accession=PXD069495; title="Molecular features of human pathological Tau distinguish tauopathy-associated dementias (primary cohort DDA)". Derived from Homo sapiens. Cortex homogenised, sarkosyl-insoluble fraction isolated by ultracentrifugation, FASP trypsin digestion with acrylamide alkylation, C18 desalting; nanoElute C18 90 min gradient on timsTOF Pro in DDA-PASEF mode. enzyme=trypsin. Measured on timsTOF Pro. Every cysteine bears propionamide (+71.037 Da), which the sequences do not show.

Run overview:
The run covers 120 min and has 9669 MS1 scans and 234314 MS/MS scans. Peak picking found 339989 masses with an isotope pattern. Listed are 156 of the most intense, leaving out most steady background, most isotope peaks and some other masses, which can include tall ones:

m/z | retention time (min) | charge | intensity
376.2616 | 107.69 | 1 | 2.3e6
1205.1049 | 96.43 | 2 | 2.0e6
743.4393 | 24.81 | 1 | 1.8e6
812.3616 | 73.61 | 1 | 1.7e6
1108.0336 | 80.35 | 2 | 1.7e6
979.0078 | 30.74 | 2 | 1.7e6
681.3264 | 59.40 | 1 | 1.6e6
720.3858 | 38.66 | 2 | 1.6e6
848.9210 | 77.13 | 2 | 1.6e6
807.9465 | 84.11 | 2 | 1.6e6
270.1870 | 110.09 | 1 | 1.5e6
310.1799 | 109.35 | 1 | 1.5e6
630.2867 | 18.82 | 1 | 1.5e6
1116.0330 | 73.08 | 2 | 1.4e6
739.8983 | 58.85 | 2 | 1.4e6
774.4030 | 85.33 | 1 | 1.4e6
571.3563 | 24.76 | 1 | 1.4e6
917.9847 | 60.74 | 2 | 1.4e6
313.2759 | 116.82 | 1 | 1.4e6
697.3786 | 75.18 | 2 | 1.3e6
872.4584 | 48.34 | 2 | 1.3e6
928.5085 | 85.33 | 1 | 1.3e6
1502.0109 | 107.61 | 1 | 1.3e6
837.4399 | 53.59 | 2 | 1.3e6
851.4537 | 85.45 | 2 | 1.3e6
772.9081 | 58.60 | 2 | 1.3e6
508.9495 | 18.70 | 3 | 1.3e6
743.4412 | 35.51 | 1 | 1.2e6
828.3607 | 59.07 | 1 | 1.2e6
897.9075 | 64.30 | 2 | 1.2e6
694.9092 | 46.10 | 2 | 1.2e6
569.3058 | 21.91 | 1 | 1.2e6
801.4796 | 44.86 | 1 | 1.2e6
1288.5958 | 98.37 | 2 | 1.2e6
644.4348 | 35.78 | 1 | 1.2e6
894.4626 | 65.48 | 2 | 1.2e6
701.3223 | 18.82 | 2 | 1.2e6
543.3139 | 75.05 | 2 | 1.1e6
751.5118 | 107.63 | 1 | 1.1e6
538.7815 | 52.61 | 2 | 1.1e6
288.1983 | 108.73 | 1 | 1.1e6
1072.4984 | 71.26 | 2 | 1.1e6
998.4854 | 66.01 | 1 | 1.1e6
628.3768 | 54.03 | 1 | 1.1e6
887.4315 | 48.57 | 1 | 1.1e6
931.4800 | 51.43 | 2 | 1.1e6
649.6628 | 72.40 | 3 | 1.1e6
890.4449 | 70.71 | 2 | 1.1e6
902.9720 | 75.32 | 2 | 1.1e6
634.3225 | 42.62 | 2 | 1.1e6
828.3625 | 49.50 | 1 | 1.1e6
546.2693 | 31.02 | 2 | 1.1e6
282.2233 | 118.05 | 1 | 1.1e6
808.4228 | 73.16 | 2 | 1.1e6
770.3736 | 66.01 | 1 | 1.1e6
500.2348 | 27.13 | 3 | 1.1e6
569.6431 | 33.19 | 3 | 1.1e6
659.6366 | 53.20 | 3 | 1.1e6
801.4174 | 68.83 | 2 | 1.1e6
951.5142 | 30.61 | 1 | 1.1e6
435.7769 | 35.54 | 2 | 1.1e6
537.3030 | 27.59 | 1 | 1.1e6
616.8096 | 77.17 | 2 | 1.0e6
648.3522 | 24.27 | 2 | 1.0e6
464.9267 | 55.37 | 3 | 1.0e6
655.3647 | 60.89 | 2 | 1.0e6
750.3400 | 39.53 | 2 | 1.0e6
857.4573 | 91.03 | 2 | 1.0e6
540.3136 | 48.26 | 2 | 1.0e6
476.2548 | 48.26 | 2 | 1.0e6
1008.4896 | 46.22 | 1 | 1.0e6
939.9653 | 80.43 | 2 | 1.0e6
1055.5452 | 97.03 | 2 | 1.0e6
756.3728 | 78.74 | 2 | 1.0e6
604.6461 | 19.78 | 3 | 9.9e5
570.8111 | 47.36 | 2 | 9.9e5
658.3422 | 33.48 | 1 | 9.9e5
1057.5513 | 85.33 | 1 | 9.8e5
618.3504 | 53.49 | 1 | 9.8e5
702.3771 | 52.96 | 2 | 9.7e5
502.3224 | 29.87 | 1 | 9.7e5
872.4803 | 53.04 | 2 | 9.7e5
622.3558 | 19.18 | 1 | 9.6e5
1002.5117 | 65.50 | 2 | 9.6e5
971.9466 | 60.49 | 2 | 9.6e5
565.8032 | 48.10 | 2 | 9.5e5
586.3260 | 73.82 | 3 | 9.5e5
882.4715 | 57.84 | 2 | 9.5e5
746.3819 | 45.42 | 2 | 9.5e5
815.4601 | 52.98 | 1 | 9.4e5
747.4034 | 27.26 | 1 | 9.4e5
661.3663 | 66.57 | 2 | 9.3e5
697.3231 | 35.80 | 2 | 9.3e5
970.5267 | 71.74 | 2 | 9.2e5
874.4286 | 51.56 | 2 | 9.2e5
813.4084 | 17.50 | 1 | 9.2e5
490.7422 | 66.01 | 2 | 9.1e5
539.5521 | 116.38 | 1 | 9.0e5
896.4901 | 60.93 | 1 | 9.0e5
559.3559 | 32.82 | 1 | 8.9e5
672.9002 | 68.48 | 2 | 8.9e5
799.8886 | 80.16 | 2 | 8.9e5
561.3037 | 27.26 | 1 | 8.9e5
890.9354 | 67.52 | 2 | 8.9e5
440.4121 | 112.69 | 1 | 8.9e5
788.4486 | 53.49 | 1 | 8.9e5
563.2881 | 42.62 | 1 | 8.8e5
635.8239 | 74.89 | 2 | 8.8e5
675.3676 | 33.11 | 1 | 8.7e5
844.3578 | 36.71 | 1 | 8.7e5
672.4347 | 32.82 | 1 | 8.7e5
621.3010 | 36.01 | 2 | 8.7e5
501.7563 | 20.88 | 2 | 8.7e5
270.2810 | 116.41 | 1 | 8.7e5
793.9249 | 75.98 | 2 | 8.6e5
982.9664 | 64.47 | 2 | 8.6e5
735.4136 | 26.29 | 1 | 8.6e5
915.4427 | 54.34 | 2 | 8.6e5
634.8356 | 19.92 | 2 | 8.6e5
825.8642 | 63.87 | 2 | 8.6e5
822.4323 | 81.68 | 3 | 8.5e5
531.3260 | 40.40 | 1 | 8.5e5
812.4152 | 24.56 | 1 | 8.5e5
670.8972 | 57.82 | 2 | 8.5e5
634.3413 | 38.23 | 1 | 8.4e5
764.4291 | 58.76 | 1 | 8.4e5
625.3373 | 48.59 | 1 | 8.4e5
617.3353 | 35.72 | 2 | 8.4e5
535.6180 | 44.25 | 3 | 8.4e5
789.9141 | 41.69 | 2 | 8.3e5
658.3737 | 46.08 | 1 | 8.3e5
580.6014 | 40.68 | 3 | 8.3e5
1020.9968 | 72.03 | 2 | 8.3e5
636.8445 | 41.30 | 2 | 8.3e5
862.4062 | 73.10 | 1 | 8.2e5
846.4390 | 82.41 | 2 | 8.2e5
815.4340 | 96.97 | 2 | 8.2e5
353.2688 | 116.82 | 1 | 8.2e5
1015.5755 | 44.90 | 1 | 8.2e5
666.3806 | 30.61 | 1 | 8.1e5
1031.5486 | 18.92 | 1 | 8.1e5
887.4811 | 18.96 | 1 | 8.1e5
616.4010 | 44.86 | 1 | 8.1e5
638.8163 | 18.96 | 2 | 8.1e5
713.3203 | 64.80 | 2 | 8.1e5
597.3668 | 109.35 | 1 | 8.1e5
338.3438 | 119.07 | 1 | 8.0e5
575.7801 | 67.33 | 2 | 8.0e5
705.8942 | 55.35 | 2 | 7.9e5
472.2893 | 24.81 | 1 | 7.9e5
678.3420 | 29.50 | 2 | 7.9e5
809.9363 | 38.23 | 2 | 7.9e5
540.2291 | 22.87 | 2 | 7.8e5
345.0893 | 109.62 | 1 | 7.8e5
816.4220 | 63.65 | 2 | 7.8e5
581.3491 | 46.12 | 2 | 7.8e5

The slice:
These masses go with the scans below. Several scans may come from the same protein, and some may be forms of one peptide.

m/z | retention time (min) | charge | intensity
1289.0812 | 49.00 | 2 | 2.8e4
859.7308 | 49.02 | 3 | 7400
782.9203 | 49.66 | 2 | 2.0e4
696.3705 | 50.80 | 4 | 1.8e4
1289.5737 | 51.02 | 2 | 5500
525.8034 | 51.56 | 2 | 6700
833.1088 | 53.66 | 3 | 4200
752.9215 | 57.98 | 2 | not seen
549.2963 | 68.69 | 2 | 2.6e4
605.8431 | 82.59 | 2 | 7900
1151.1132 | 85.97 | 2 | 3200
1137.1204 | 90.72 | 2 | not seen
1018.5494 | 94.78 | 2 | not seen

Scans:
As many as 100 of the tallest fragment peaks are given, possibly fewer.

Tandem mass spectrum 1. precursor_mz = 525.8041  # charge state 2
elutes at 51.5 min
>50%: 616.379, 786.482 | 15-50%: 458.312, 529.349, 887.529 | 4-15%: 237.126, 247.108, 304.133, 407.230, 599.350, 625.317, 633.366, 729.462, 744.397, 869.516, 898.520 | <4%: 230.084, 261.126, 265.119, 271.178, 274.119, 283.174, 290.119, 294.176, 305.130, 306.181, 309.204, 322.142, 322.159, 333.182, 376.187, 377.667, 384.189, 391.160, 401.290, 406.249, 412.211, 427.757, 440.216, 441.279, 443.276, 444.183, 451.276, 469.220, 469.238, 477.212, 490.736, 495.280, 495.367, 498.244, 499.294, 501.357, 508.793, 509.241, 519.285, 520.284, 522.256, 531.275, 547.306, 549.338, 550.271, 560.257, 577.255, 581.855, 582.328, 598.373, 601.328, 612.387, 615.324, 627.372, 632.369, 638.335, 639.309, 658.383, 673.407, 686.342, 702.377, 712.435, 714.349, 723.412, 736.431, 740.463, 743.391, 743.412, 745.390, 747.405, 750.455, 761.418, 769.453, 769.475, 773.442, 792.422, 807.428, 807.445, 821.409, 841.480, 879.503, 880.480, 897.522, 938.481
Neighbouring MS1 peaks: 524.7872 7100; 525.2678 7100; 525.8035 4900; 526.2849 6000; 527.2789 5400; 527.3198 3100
Candidates, best first:
#1 YTGLSAGLLR | firm
Source protein: Mitochondrial 2-oxoglutarate/malate carrier protein (SLC25A11, Q02978)
Peak assignments: a2 at 237.126; b2-H2O at 247.108; b2 at 265.119; y2-NH3 at 271.178; b3-H2O at 304.133; b3 at 322.142; y3 at 401.290; y4-NH3 at 441.279; y4 at 458.312; b5 at 522.256; y5 at 529.349; y6-H2O at 598.373; y6-NH3 at 599.350; y6 at 616.379; y7-NH3 at 712.435; y7 at 729.462; b8-H2O at 745.390; y8-NH3 at 769.453; y8 at 786.482; y9-H2O at 869.516; y9 at 887.529

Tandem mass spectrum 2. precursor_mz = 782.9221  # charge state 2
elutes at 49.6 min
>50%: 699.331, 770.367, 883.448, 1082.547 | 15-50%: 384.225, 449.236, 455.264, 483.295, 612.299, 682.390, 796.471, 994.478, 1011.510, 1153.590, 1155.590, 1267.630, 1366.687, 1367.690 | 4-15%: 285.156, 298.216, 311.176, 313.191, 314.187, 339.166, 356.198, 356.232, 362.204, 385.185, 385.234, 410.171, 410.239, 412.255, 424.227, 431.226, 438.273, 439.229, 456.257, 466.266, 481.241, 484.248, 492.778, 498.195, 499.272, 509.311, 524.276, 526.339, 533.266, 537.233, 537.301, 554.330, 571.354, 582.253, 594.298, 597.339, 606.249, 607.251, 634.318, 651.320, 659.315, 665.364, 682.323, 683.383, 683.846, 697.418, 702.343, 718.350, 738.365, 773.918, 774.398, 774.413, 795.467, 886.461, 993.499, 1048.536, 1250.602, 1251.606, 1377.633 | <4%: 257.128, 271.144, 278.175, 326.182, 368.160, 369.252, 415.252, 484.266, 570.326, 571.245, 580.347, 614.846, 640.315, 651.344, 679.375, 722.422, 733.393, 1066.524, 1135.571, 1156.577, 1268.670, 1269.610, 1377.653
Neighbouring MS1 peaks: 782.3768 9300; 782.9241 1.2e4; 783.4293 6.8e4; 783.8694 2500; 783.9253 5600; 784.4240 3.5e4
Candidates, best first:
#1 VVVNAAQLASYSQSK | firm
Source protein: Mitochondrial 2-oxoglutarate/malate carrier protein (SLC25A11, Q02978)
Peak assignments: int(VNA) at 285.156; b3 at 298.216; y3 at 362.204; int(VVNA) at 384.225; int(NAAQ) at 385.185; b4 at 412.255; y4-H2O at 431.226; y4 at 449.236; b5-NH3 at 466.266; b5 at 483.295; a6 at 526.339; y10-NH3²⁺ at 533.266; b6-NH3 at 537.301; b6 at 554.330; y5 at 612.299; y12²⁺ at 634.318; b7-NH3 at 665.364; b7 at 682.390; y13²⁺ at 683.846; y6 at 699.331; y14²⁺ at 733.393; y7 at 770.367; precursor-H2O²⁺ at 773.918; precursor-NH3²⁺ at 774.413; b8 at 795.467; y8 at 883.448; y9-H2O at 993.499; y9-NH3 at 994.478; y9 at 1011.510; y10 at 1082.547; y11-H2O at 1135.571; y11 at 1153.590; y12-NH3 at 1250.602; y12-NH3 13C at 1251.606; y12 at 1267.630; y13 at 1366.687; y13 13C at 1367.690

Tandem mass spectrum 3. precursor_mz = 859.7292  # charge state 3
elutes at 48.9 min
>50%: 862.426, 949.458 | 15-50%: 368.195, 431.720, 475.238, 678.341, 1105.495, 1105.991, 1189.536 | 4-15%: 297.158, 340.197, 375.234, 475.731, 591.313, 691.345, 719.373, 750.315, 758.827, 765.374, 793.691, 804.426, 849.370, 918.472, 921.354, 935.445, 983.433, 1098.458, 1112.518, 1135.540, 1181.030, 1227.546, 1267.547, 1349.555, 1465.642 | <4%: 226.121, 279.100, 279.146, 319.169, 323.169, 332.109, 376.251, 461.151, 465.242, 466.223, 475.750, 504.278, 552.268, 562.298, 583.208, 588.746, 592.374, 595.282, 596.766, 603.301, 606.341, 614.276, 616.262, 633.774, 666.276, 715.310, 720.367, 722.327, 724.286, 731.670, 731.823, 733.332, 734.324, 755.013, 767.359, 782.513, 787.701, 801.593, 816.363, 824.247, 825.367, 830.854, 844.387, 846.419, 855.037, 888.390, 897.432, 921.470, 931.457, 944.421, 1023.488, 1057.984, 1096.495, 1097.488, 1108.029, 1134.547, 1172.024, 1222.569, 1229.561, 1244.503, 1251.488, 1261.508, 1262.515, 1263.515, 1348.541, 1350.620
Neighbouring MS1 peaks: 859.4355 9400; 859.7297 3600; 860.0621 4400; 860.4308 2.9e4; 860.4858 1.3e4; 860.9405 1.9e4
Candidates, best first:
#1 AQPAPPELNSESEDYSPSSSETVR | firm
Source protein: Serine/threonine-protein kinase DCLK1 (DCLK1, O15075)
Peak assignments: int(QP) at 226.121; int(DY) at 279.100; b3-H2O at 279.146; b3 at 297.158; int(SED) at 332.109; a4 at 340.197; b4 at 368.195; y3 at 375.234; y8²⁺ at 431.720; int(ESED) at 461.151; b5 at 465.242; y9-H2O²⁺ at 466.223; y9²⁺ at 475.238; y4 at 504.278; b6 at 562.298; y5 at 591.313; y11²⁺ at 614.276; y6 at 678.341; b7 at 691.345; y13²⁺ at 722.327; y7 at 765.374; b8 at 804.426; y8 at 862.426; b9 at 918.472; y9-H2O at 931.457; y9 at 949.458; y20-H2O²⁺ at 1096.495; y20²⁺ at 1105.495; y20²⁺ 13C at 1105.991; y10 at 1112.518; b11 at 1134.547; y22-NH3²⁺ at 1181.030; y22²⁺ at 1189.536; y11 at 1227.546; b13 at 1350.620; b14 at 1465.642

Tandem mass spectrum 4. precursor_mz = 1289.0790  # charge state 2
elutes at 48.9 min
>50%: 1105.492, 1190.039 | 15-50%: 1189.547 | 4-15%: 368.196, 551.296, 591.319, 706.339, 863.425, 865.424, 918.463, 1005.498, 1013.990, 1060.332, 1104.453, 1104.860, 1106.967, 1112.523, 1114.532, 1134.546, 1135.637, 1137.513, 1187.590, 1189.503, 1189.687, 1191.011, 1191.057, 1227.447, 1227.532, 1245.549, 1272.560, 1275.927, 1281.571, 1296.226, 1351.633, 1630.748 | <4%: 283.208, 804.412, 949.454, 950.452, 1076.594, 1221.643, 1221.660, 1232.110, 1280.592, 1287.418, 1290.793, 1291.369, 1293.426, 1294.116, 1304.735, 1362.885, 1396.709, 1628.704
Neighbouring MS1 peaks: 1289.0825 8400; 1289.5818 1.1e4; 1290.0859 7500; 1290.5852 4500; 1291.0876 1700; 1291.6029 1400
Same neutral mass as scan 3, at another charge and at about the same time. The peaks in common include scan 3's b9, b11, y5, y9, y10, y11, y20²⁺ and y22²⁺.
Candidates, best first:
#1 AQPAPPELNSESEDYSPSSSETVR | good
Source protein: Serine/threonine-protein kinase DCLK1 (DCLK1, O15075)
Peak assignments: b4 at 368.196; y5 at 591.319; b8 at 804.412; b9 at 918.463; y9 at 949.454; b10 at 1005.498; y20²⁺ at 1105.492; y10 at 1112.523; b11 at 1134.546; y22²⁺ at 1189.547; y22²⁺ 13C at 1190.039; y11 at 1227.532; precursor-NH3²⁺ at 1280.592; b15 at 1628.704

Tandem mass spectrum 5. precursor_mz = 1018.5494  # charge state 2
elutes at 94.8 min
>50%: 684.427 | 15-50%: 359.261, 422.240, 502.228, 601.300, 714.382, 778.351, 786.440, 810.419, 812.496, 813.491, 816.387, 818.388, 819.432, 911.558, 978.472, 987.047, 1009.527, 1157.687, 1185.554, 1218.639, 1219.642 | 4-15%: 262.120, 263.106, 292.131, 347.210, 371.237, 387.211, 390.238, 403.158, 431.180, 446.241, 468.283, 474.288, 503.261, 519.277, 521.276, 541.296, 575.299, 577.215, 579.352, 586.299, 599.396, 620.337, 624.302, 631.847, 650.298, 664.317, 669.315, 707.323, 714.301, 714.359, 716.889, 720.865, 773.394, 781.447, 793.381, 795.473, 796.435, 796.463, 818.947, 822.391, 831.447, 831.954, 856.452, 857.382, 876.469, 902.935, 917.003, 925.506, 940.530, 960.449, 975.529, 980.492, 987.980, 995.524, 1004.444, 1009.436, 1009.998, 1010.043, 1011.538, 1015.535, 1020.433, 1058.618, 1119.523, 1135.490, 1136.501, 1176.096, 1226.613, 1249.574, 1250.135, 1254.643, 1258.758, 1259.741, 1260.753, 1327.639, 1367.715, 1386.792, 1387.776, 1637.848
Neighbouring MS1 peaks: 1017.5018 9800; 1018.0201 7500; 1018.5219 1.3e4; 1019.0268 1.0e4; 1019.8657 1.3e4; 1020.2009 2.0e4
Candidates, best first:
#1 FGGLAGM(+15.99)GATVFVQPLDLVK | firm
Source protein: Mitochondrial 2-oxoglutarate/malate carrier protein (SLC25A11, Q02978)
Peak assignments: b3 at 262.120; y3 at 359.261; b5 at 446.241; y4 at 474.288; b6 at 503.261; y10²⁺ at 579.352; b7-CH4SO at 586.299; b7 at 650.298; y6 at 684.427; b8 at 707.323; b9-CH4SO at 714.359; b9 at 778.351; y7-NH3 at 795.473; y7 at 812.496; y16²⁺ at 831.447; y16²⁺ 13C at 831.954; y8 at 911.558; b11-H2O at 960.449; b11 at 978.472; precursor-H2O²⁺ at 1009.527; precursor-NH3²⁺ at 1010.043; y9 at 1058.618; y10 at 1157.687; y11 at 1258.758; y13 at 1386.792

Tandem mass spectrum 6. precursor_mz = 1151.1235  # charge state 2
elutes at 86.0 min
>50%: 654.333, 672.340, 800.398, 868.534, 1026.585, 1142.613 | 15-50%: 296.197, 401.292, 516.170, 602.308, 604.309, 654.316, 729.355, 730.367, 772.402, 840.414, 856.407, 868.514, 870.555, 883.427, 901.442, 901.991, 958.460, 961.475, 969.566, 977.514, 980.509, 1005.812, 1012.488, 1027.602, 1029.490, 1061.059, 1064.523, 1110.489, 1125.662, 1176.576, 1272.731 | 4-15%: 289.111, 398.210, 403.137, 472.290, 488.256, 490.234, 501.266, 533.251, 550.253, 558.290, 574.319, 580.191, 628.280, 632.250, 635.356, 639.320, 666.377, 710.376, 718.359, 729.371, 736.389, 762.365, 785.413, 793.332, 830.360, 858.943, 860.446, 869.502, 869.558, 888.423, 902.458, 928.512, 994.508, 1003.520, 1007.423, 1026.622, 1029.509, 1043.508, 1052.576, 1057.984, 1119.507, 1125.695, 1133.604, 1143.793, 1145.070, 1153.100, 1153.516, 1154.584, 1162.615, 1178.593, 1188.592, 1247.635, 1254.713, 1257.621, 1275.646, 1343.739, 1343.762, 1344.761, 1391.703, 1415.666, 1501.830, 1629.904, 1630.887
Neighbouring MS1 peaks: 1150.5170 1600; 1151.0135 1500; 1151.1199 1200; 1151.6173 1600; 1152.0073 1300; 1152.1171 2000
Candidates, best first:
#1 (+27.99)-AVIGMTAGATGAFVGTPAEVALIR | speculative
Source protein: Mitochondrial 2-oxoglutarate/malate carrier protein (SLC25A11, Q02978), if the peptide is right
Peak assignments: y3 at 401.292; b7-H2O at 654.333; b7 at 672.340; b8 at 729.355; a9 at 772.402; b9 at 800.398; y8 at 868.534; b10-H2O at 883.427; b10 at 901.442; b11 at 958.460; y9 at 969.566; y10 at 1026.585; b12 at 1029.509; y11 at 1125.662; precursor-NH3²⁺ at 1142.613; b13 at 1176.576; y12-H2O at 1254.713; b14-H2O at 1257.621; y12 at 1272.731; b14 at 1275.646; y13 at 1343.762; y13 13C at 1344.761; y15 at 1501.830; y17 at 1629.904

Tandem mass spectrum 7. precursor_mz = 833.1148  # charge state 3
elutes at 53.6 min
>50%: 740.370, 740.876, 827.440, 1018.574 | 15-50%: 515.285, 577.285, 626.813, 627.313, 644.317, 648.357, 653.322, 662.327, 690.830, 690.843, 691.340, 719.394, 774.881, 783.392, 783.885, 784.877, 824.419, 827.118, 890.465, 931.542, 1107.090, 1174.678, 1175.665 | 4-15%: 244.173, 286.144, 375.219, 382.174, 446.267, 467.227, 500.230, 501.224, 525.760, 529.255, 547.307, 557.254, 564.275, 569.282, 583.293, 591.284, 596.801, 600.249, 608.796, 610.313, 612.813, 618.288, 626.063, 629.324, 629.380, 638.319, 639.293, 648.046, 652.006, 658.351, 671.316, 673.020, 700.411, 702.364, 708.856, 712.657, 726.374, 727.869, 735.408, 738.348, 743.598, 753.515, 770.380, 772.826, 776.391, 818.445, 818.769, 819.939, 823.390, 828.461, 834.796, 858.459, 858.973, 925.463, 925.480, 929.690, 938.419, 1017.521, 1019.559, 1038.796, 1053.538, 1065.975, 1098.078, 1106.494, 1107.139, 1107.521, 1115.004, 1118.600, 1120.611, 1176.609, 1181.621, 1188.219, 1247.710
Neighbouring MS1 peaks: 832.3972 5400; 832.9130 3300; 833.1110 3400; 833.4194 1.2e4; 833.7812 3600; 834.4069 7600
Candidates, best first:
#1 HFNTGPKPNSTAAGVSVIATTALDK | firm
Source protein: Serine/threonine-protein kinase DCLK1 (DCLK1, O15075)
Peak assignments: y3 at 375.219; y4 at 446.267; b4 at 500.230; a5 at 529.255; y5 at 547.307; b5 at 557.254; b11²⁺ at 591.284; b12-NH3²⁺ at 618.288; b12²⁺ at 626.813; b12²⁺ 13C at 627.313; y6 at 648.357; b13-H2O²⁺ at 653.322; b13²⁺ at 662.327; b14²⁺ at 690.830; y7-NH3 at 702.364; y7 at 719.394; b15²⁺ at 740.370; b15²⁺ 13C at 740.876; b16-H2O²⁺ at 774.881; b16²⁺ at 783.885; b17-H2O²⁺ at 824.419; precursor-NH3³⁺ at 827.440; y18²⁺ at 858.459; b19²⁺ at 925.480; y9 at 931.542; b21-H2O²⁺ at 1017.521; y10 at 1018.574; b22-NH3²⁺ at 1053.538; y23-H2O²⁺ at 1098.078; y23²⁺ at 1107.090; b23²⁺ at 1118.600; y12 at 1174.678

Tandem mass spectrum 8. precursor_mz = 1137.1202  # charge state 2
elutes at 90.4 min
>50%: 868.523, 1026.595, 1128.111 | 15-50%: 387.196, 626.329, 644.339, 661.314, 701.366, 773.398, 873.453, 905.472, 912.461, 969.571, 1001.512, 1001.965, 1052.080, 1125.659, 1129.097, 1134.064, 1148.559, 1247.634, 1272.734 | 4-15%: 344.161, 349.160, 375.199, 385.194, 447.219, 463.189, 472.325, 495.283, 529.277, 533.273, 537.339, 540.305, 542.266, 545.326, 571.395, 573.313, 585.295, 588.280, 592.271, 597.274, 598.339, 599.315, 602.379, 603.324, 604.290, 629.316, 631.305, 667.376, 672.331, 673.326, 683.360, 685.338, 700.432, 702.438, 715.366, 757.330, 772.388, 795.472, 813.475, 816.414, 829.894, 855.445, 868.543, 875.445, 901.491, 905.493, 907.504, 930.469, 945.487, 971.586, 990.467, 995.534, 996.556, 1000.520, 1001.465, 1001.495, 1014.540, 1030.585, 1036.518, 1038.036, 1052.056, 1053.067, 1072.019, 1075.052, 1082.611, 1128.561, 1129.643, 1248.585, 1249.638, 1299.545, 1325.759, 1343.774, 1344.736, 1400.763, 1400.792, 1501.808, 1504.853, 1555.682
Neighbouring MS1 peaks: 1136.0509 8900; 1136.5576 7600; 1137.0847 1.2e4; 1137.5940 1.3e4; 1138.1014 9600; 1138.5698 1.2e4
Candidates, best first:
#1 AVIGMTAGATGAFVGTPAEVALIR | firm
Source protein: Mitochondrial 2-oxoglutarate/malate carrier protein (SLC25A11, Q02978)
Peak assignments: int(GAFV) at 375.199; y4 at 472.325; y5 at 571.395; b6 at 573.313; b7-H2O at 626.329; b7 at 644.339; b8-H2O at 683.360; y6 at 700.432; b8 at 701.366; b9 at 772.388; b10-H2O at 855.445; y8 at 868.523; b10 at 873.453; y19²⁺ at 901.491; b11-H2O at 912.461; b11 at 930.469; y9 at 969.571; y21²⁺ at 995.534; b12 at 1001.512; y10 at 1026.595; y22²⁺ at 1052.056; y11 at 1125.659; precursor-H2O²⁺ at 1128.111; b13 at 1148.559; b14 at 1247.634; y12 at 1272.734; y13-H2O at 1325.759; y13 at 1343.774; y14 at 1400.792; y15 at 1501.808

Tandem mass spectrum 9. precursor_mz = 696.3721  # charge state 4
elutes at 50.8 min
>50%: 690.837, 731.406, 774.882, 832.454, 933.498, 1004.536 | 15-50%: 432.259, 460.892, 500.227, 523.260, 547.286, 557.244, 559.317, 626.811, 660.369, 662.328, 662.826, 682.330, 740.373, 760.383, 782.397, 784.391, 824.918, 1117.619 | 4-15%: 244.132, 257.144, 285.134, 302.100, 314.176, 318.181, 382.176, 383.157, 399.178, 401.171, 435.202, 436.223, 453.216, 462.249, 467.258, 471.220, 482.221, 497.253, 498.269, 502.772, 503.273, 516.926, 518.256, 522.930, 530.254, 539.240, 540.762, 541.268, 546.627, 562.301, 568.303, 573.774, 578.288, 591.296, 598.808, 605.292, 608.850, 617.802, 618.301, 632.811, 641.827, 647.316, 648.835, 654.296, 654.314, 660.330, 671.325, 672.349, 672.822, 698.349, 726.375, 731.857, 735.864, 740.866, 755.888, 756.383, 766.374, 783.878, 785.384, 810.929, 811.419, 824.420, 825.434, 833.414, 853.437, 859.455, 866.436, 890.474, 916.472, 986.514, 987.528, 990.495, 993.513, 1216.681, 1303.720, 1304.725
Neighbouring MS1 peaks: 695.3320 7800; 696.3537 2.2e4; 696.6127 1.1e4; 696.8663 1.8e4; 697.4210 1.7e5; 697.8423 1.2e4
Against scan 7, this peptide measures about 285.14 Da heavier. The peaks in common include that scan's b4, b5, b11²⁺, b12²⁺, b13²⁺, b14²⁺, b15²⁺ and b16²⁺. Moved by the same mass: scan 7's y3 to 660.369 (y5 here), y4 to 731.406 (y6 here), y5 to 832.454 (y7 here), y6 to 933.498 (y8 here), y7 to 1004.536 (y9 here).
Candidates, best first:
#1 HFNTGPKPNSTAAGVSVIATTALDKER | firm
Source protein: Serine/threonine-protein kinase DCLK1 (DCLK1, O15075)
Peak assignments: int(DK) at 244.132; a2 at 257.144; b2 at 285.134; b3 at 399.178; y3 at 432.259; b14³⁺ at 460.892; y8²⁺ at 467.258; int(PNSTA) at 471.220; b4-H2O at 482.221; b9²⁺ at 497.253; b4 at 500.227; y9²⁺ at 502.772; b16³⁺ at 522.930; b16³⁺ 13C at 523.260; y4-NH3 at 530.254; b5-H2O at 539.240; b10²⁺ at 540.762; y4 at 547.286; b5 at 557.244; y10²⁺ at 559.317; b11²⁺ at 591.296; y11²⁺ at 608.850; b12-H2O²⁺ at 617.802; b12-NH3²⁺ at 618.301; b12²⁺ at 626.811; b6 at 654.296; y5 at 660.369; b13²⁺ at 662.328; b14-NH3²⁺ at 682.330; b14²⁺ at 690.837; y6 at 731.406; b15-NH3²⁺ at 731.857; b15²⁺ at 740.373; b16-H2O²⁺ at 774.882; b7 at 782.397; b16²⁺ at 783.878; b24³⁺ at 784.391; b17-H2O²⁺ at 824.420; b17-NH3²⁺ at 824.918; y7 at 832.454; b17²⁺ at 833.414; y8-NH3 at 916.472; y8 at 933.498; y9-H2O at 986.514; y9-NH3 at 987.528; y9 at 1004.536; y10 at 1117.619; y11 at 1216.681; y12 at 1303.720; y12 13C at 1304.725

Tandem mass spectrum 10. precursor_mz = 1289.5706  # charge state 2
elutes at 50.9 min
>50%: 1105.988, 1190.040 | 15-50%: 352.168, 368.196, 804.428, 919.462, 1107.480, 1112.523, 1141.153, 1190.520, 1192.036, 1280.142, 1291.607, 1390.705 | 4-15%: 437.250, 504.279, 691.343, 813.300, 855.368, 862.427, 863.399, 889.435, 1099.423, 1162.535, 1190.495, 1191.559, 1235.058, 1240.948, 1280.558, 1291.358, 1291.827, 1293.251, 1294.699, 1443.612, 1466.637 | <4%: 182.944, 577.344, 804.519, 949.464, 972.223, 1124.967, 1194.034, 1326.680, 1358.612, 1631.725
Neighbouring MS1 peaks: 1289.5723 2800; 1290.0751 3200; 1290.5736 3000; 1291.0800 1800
Relative to scan 3, the neutral mass is about 0.96 Da heavier. Shared peaks include that scan's b4, b7, b8, y4, y8, y9 and y10. Shifted by that mass, divided by the ion's charge: that scan's y20²⁺ to 1105.988, y22²⁺ to 1190.040.
Candidates, best first:
#1 AQPAPPELN(+0.98)SESEDYSPSSSETVR | good
Source protein: Serine/threonine-protein kinase DCLK1 (DCLK1, O15075)
Peak assignments: b4 at 368.196; y4 at 504.279; b7 at 691.343; b8 at 804.428; y8 at 862.427; b9 at 919.462; y9 at 949.464; y20²⁺ at 1105.988; y10 at 1112.523; y22²⁺ at 1190.040; precursor-H2O²⁺ at 1280.558; y13 at 1443.612; b14 at 1466.637

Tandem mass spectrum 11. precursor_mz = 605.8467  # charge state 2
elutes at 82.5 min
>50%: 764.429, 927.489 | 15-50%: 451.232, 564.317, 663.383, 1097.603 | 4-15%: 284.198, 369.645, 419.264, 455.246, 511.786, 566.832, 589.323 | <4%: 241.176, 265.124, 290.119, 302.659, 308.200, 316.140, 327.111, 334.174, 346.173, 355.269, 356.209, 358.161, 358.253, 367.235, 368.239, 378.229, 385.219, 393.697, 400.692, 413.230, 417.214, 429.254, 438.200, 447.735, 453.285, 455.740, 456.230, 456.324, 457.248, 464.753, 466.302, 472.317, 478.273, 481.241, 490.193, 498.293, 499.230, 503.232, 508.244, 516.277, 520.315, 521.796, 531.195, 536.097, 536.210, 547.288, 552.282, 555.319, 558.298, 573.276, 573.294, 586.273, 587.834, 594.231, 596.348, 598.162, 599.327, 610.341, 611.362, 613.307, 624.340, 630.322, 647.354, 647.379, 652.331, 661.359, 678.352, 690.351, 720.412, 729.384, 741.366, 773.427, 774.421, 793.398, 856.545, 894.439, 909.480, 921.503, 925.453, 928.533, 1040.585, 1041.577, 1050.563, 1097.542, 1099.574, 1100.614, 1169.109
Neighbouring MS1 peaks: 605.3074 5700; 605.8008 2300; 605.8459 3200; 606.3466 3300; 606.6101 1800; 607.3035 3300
Candidates, best first:
#1 LGIYTVLFER | firm
Source protein: Mitochondrial 2-oxoglutarate/malate carrier protein (SLC25A11, Q02978)
Peak assignments: b3 at 284.198; b4-H2O at 429.254; y3 at 451.232; y7-H2O²⁺ at 455.246; y7-NH3²⁺ at 455.740; y8-H2O²⁺ at 511.786; y4-NH3 at 547.288; y4 at 564.317; b6 at 647.379; y5 at 663.383; y6 at 764.429; y7-H2O at 909.480; y7 at 927.489; y8 at 1040.585; y9 at 1097.603

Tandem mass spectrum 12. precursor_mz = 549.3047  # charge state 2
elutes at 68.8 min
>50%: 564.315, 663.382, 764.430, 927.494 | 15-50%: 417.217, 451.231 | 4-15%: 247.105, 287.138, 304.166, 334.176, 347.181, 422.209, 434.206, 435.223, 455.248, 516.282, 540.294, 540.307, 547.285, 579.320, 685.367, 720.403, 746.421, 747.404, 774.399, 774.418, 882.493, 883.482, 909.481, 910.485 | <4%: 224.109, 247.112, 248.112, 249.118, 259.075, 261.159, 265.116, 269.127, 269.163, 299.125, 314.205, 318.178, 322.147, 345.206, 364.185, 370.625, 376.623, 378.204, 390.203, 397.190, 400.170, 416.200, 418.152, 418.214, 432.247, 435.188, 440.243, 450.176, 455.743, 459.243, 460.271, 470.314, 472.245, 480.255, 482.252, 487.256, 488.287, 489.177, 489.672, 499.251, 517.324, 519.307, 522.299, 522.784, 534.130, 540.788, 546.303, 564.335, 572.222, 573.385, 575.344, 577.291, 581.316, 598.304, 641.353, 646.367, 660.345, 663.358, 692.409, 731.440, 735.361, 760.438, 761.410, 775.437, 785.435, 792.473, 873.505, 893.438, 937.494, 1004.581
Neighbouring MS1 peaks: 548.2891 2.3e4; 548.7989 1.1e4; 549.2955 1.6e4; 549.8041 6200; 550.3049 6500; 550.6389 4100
Compared with scan 11, this peptide measures about 113.08 Da lighter. The peaks in common include scan 11's y3, y4, y5, y6 and y7.
Candidates, best first:
#1 GIYTVLFER | firm
Source protein: Mitochondrial 2-oxoglutarate/malate carrier protein (SLC25A11, Q02978)
Peak assignments: int(LF) at 261.159; y2-NH3 at 287.138; int(TVL) at 314.205; b3 at 334.176; int(YTV) at 364.185; int(IYT) at 378.204; int(LFE) at 390.203; b4-H2O at 417.217; y3-NH3 at 434.206; b4 at 435.223; y3 at 451.231; y7-H2O²⁺ at 455.248; b5-H2O at 516.282; precursor-H2O²⁺ at 540.294; precursor-NH3²⁺ at 540.788; y4-H2O at 546.303; y4-NH3 at 547.285; y4 at 564.315; y5 at 663.382; y6-H2O at 746.421; y6-NH3 at 747.404; y6 at 764.430; y7-H2O at 909.481; y7 at 927.494

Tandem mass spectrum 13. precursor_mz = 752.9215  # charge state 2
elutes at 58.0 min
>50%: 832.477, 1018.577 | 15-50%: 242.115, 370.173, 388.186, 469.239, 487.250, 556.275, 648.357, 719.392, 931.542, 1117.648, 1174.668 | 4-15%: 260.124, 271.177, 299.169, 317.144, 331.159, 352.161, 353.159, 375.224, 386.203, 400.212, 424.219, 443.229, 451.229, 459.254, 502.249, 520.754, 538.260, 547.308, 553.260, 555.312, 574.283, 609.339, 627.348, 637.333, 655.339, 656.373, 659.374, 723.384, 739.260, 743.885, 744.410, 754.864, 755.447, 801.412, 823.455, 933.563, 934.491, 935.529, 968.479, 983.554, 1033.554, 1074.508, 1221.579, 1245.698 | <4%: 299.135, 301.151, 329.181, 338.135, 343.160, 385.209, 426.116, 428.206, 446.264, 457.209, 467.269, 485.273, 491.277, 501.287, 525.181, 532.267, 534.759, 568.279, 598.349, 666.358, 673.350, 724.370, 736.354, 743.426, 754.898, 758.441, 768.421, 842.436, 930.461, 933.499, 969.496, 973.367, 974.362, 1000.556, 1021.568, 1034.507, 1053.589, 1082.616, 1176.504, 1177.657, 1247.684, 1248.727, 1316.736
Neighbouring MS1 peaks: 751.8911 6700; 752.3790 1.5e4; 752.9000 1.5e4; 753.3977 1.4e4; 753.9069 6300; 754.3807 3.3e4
Relative to scan 7, the neutral mass is about 992.49 Da lighter. Recurring here: that scan's y3, y4, y5, y6, y7, y9, y10 and y12.
Candidates, best first:
#1 STAAGVSVIATTALDK | firm
Source protein: Serine/threonine-protein kinase DCLK1 (DCLK1, O15075)
Peak assignments: b3-H2O at 242.115; b3 at 260.124; int(AAGV) at 299.169; int(TAAG) at 301.151; b4 at 331.159; b5-H2O at 370.173; y3 at 375.224; b5 at 388.186; y4 at 446.264; a6 at 459.254; b6-H2O at 469.239; b6 at 487.250; y5 at 547.308; b7-H2O at 556.275; b7 at 574.283; y6 at 648.357; b8-H2O at 655.339; b8 at 673.350; y7 at 719.392; b9-H2O at 768.421; y8 at 832.477; y9 at 931.542; y10 at 1018.577; y11 at 1117.648; y12 at 1174.668; y13 at 1245.698; y14 at 1316.736

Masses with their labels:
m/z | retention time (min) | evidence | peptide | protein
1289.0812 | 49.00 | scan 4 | AQPAPPELNSESEDYSPSSSETVR | DCLK1
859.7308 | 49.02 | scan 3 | AQPAPPELNSESEDYSPSSSETVR | DCLK1
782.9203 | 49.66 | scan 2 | VVVNAAQLASYSQSK | SLC25A11
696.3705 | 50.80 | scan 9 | HFNTGPKPNSTAAGVSVIATTALDKER | DCLK1
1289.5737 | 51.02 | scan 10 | AQPAPPELN(+0.98)SESEDYSPSSSETVR | DCLK1
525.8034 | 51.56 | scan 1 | YTGLSAGLLR | SLC25A11
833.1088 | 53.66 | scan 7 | HFNTGPKPNSTAAGVSVIATTALDK | DCLK1
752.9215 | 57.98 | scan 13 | STAAGVSVIATTALDK | DCLK1
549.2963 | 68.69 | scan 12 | GIYTVLFER | SLC25A11
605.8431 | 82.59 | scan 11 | LGIYTVLFER | SLC25A11
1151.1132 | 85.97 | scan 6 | (+27.99)-AVIGMTAGATGAFVGTPAEVALIR (only a guess) | SLC25A11, if the peptide is right
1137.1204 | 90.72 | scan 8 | AVIGMTAGATGAFVGTPAEVALIR | SLC25A11
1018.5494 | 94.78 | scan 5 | FGGLAGM(+15.99)GATVFVQPLDLVK | SLC25A11

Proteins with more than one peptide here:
- Scans 1, 2, 5, 8, 11 and 12: 6 peptides of Mitochondrial 2-oxoglutarate/malate carrier protein (SLC25A11, Q02978). These scans cover residues 27-46, 81-90, 99-108, 123-146 and 192-206 of its 314 residues. Scan 6 may belong here too.
- Scans 3, 4, 7, 9, 10 and 13: 4 peptides of Serine/threonine-protein kinase DCLK1 (DCLK1, O15075). These scans cover residues 668-694 and 711-734 of its 740 residues.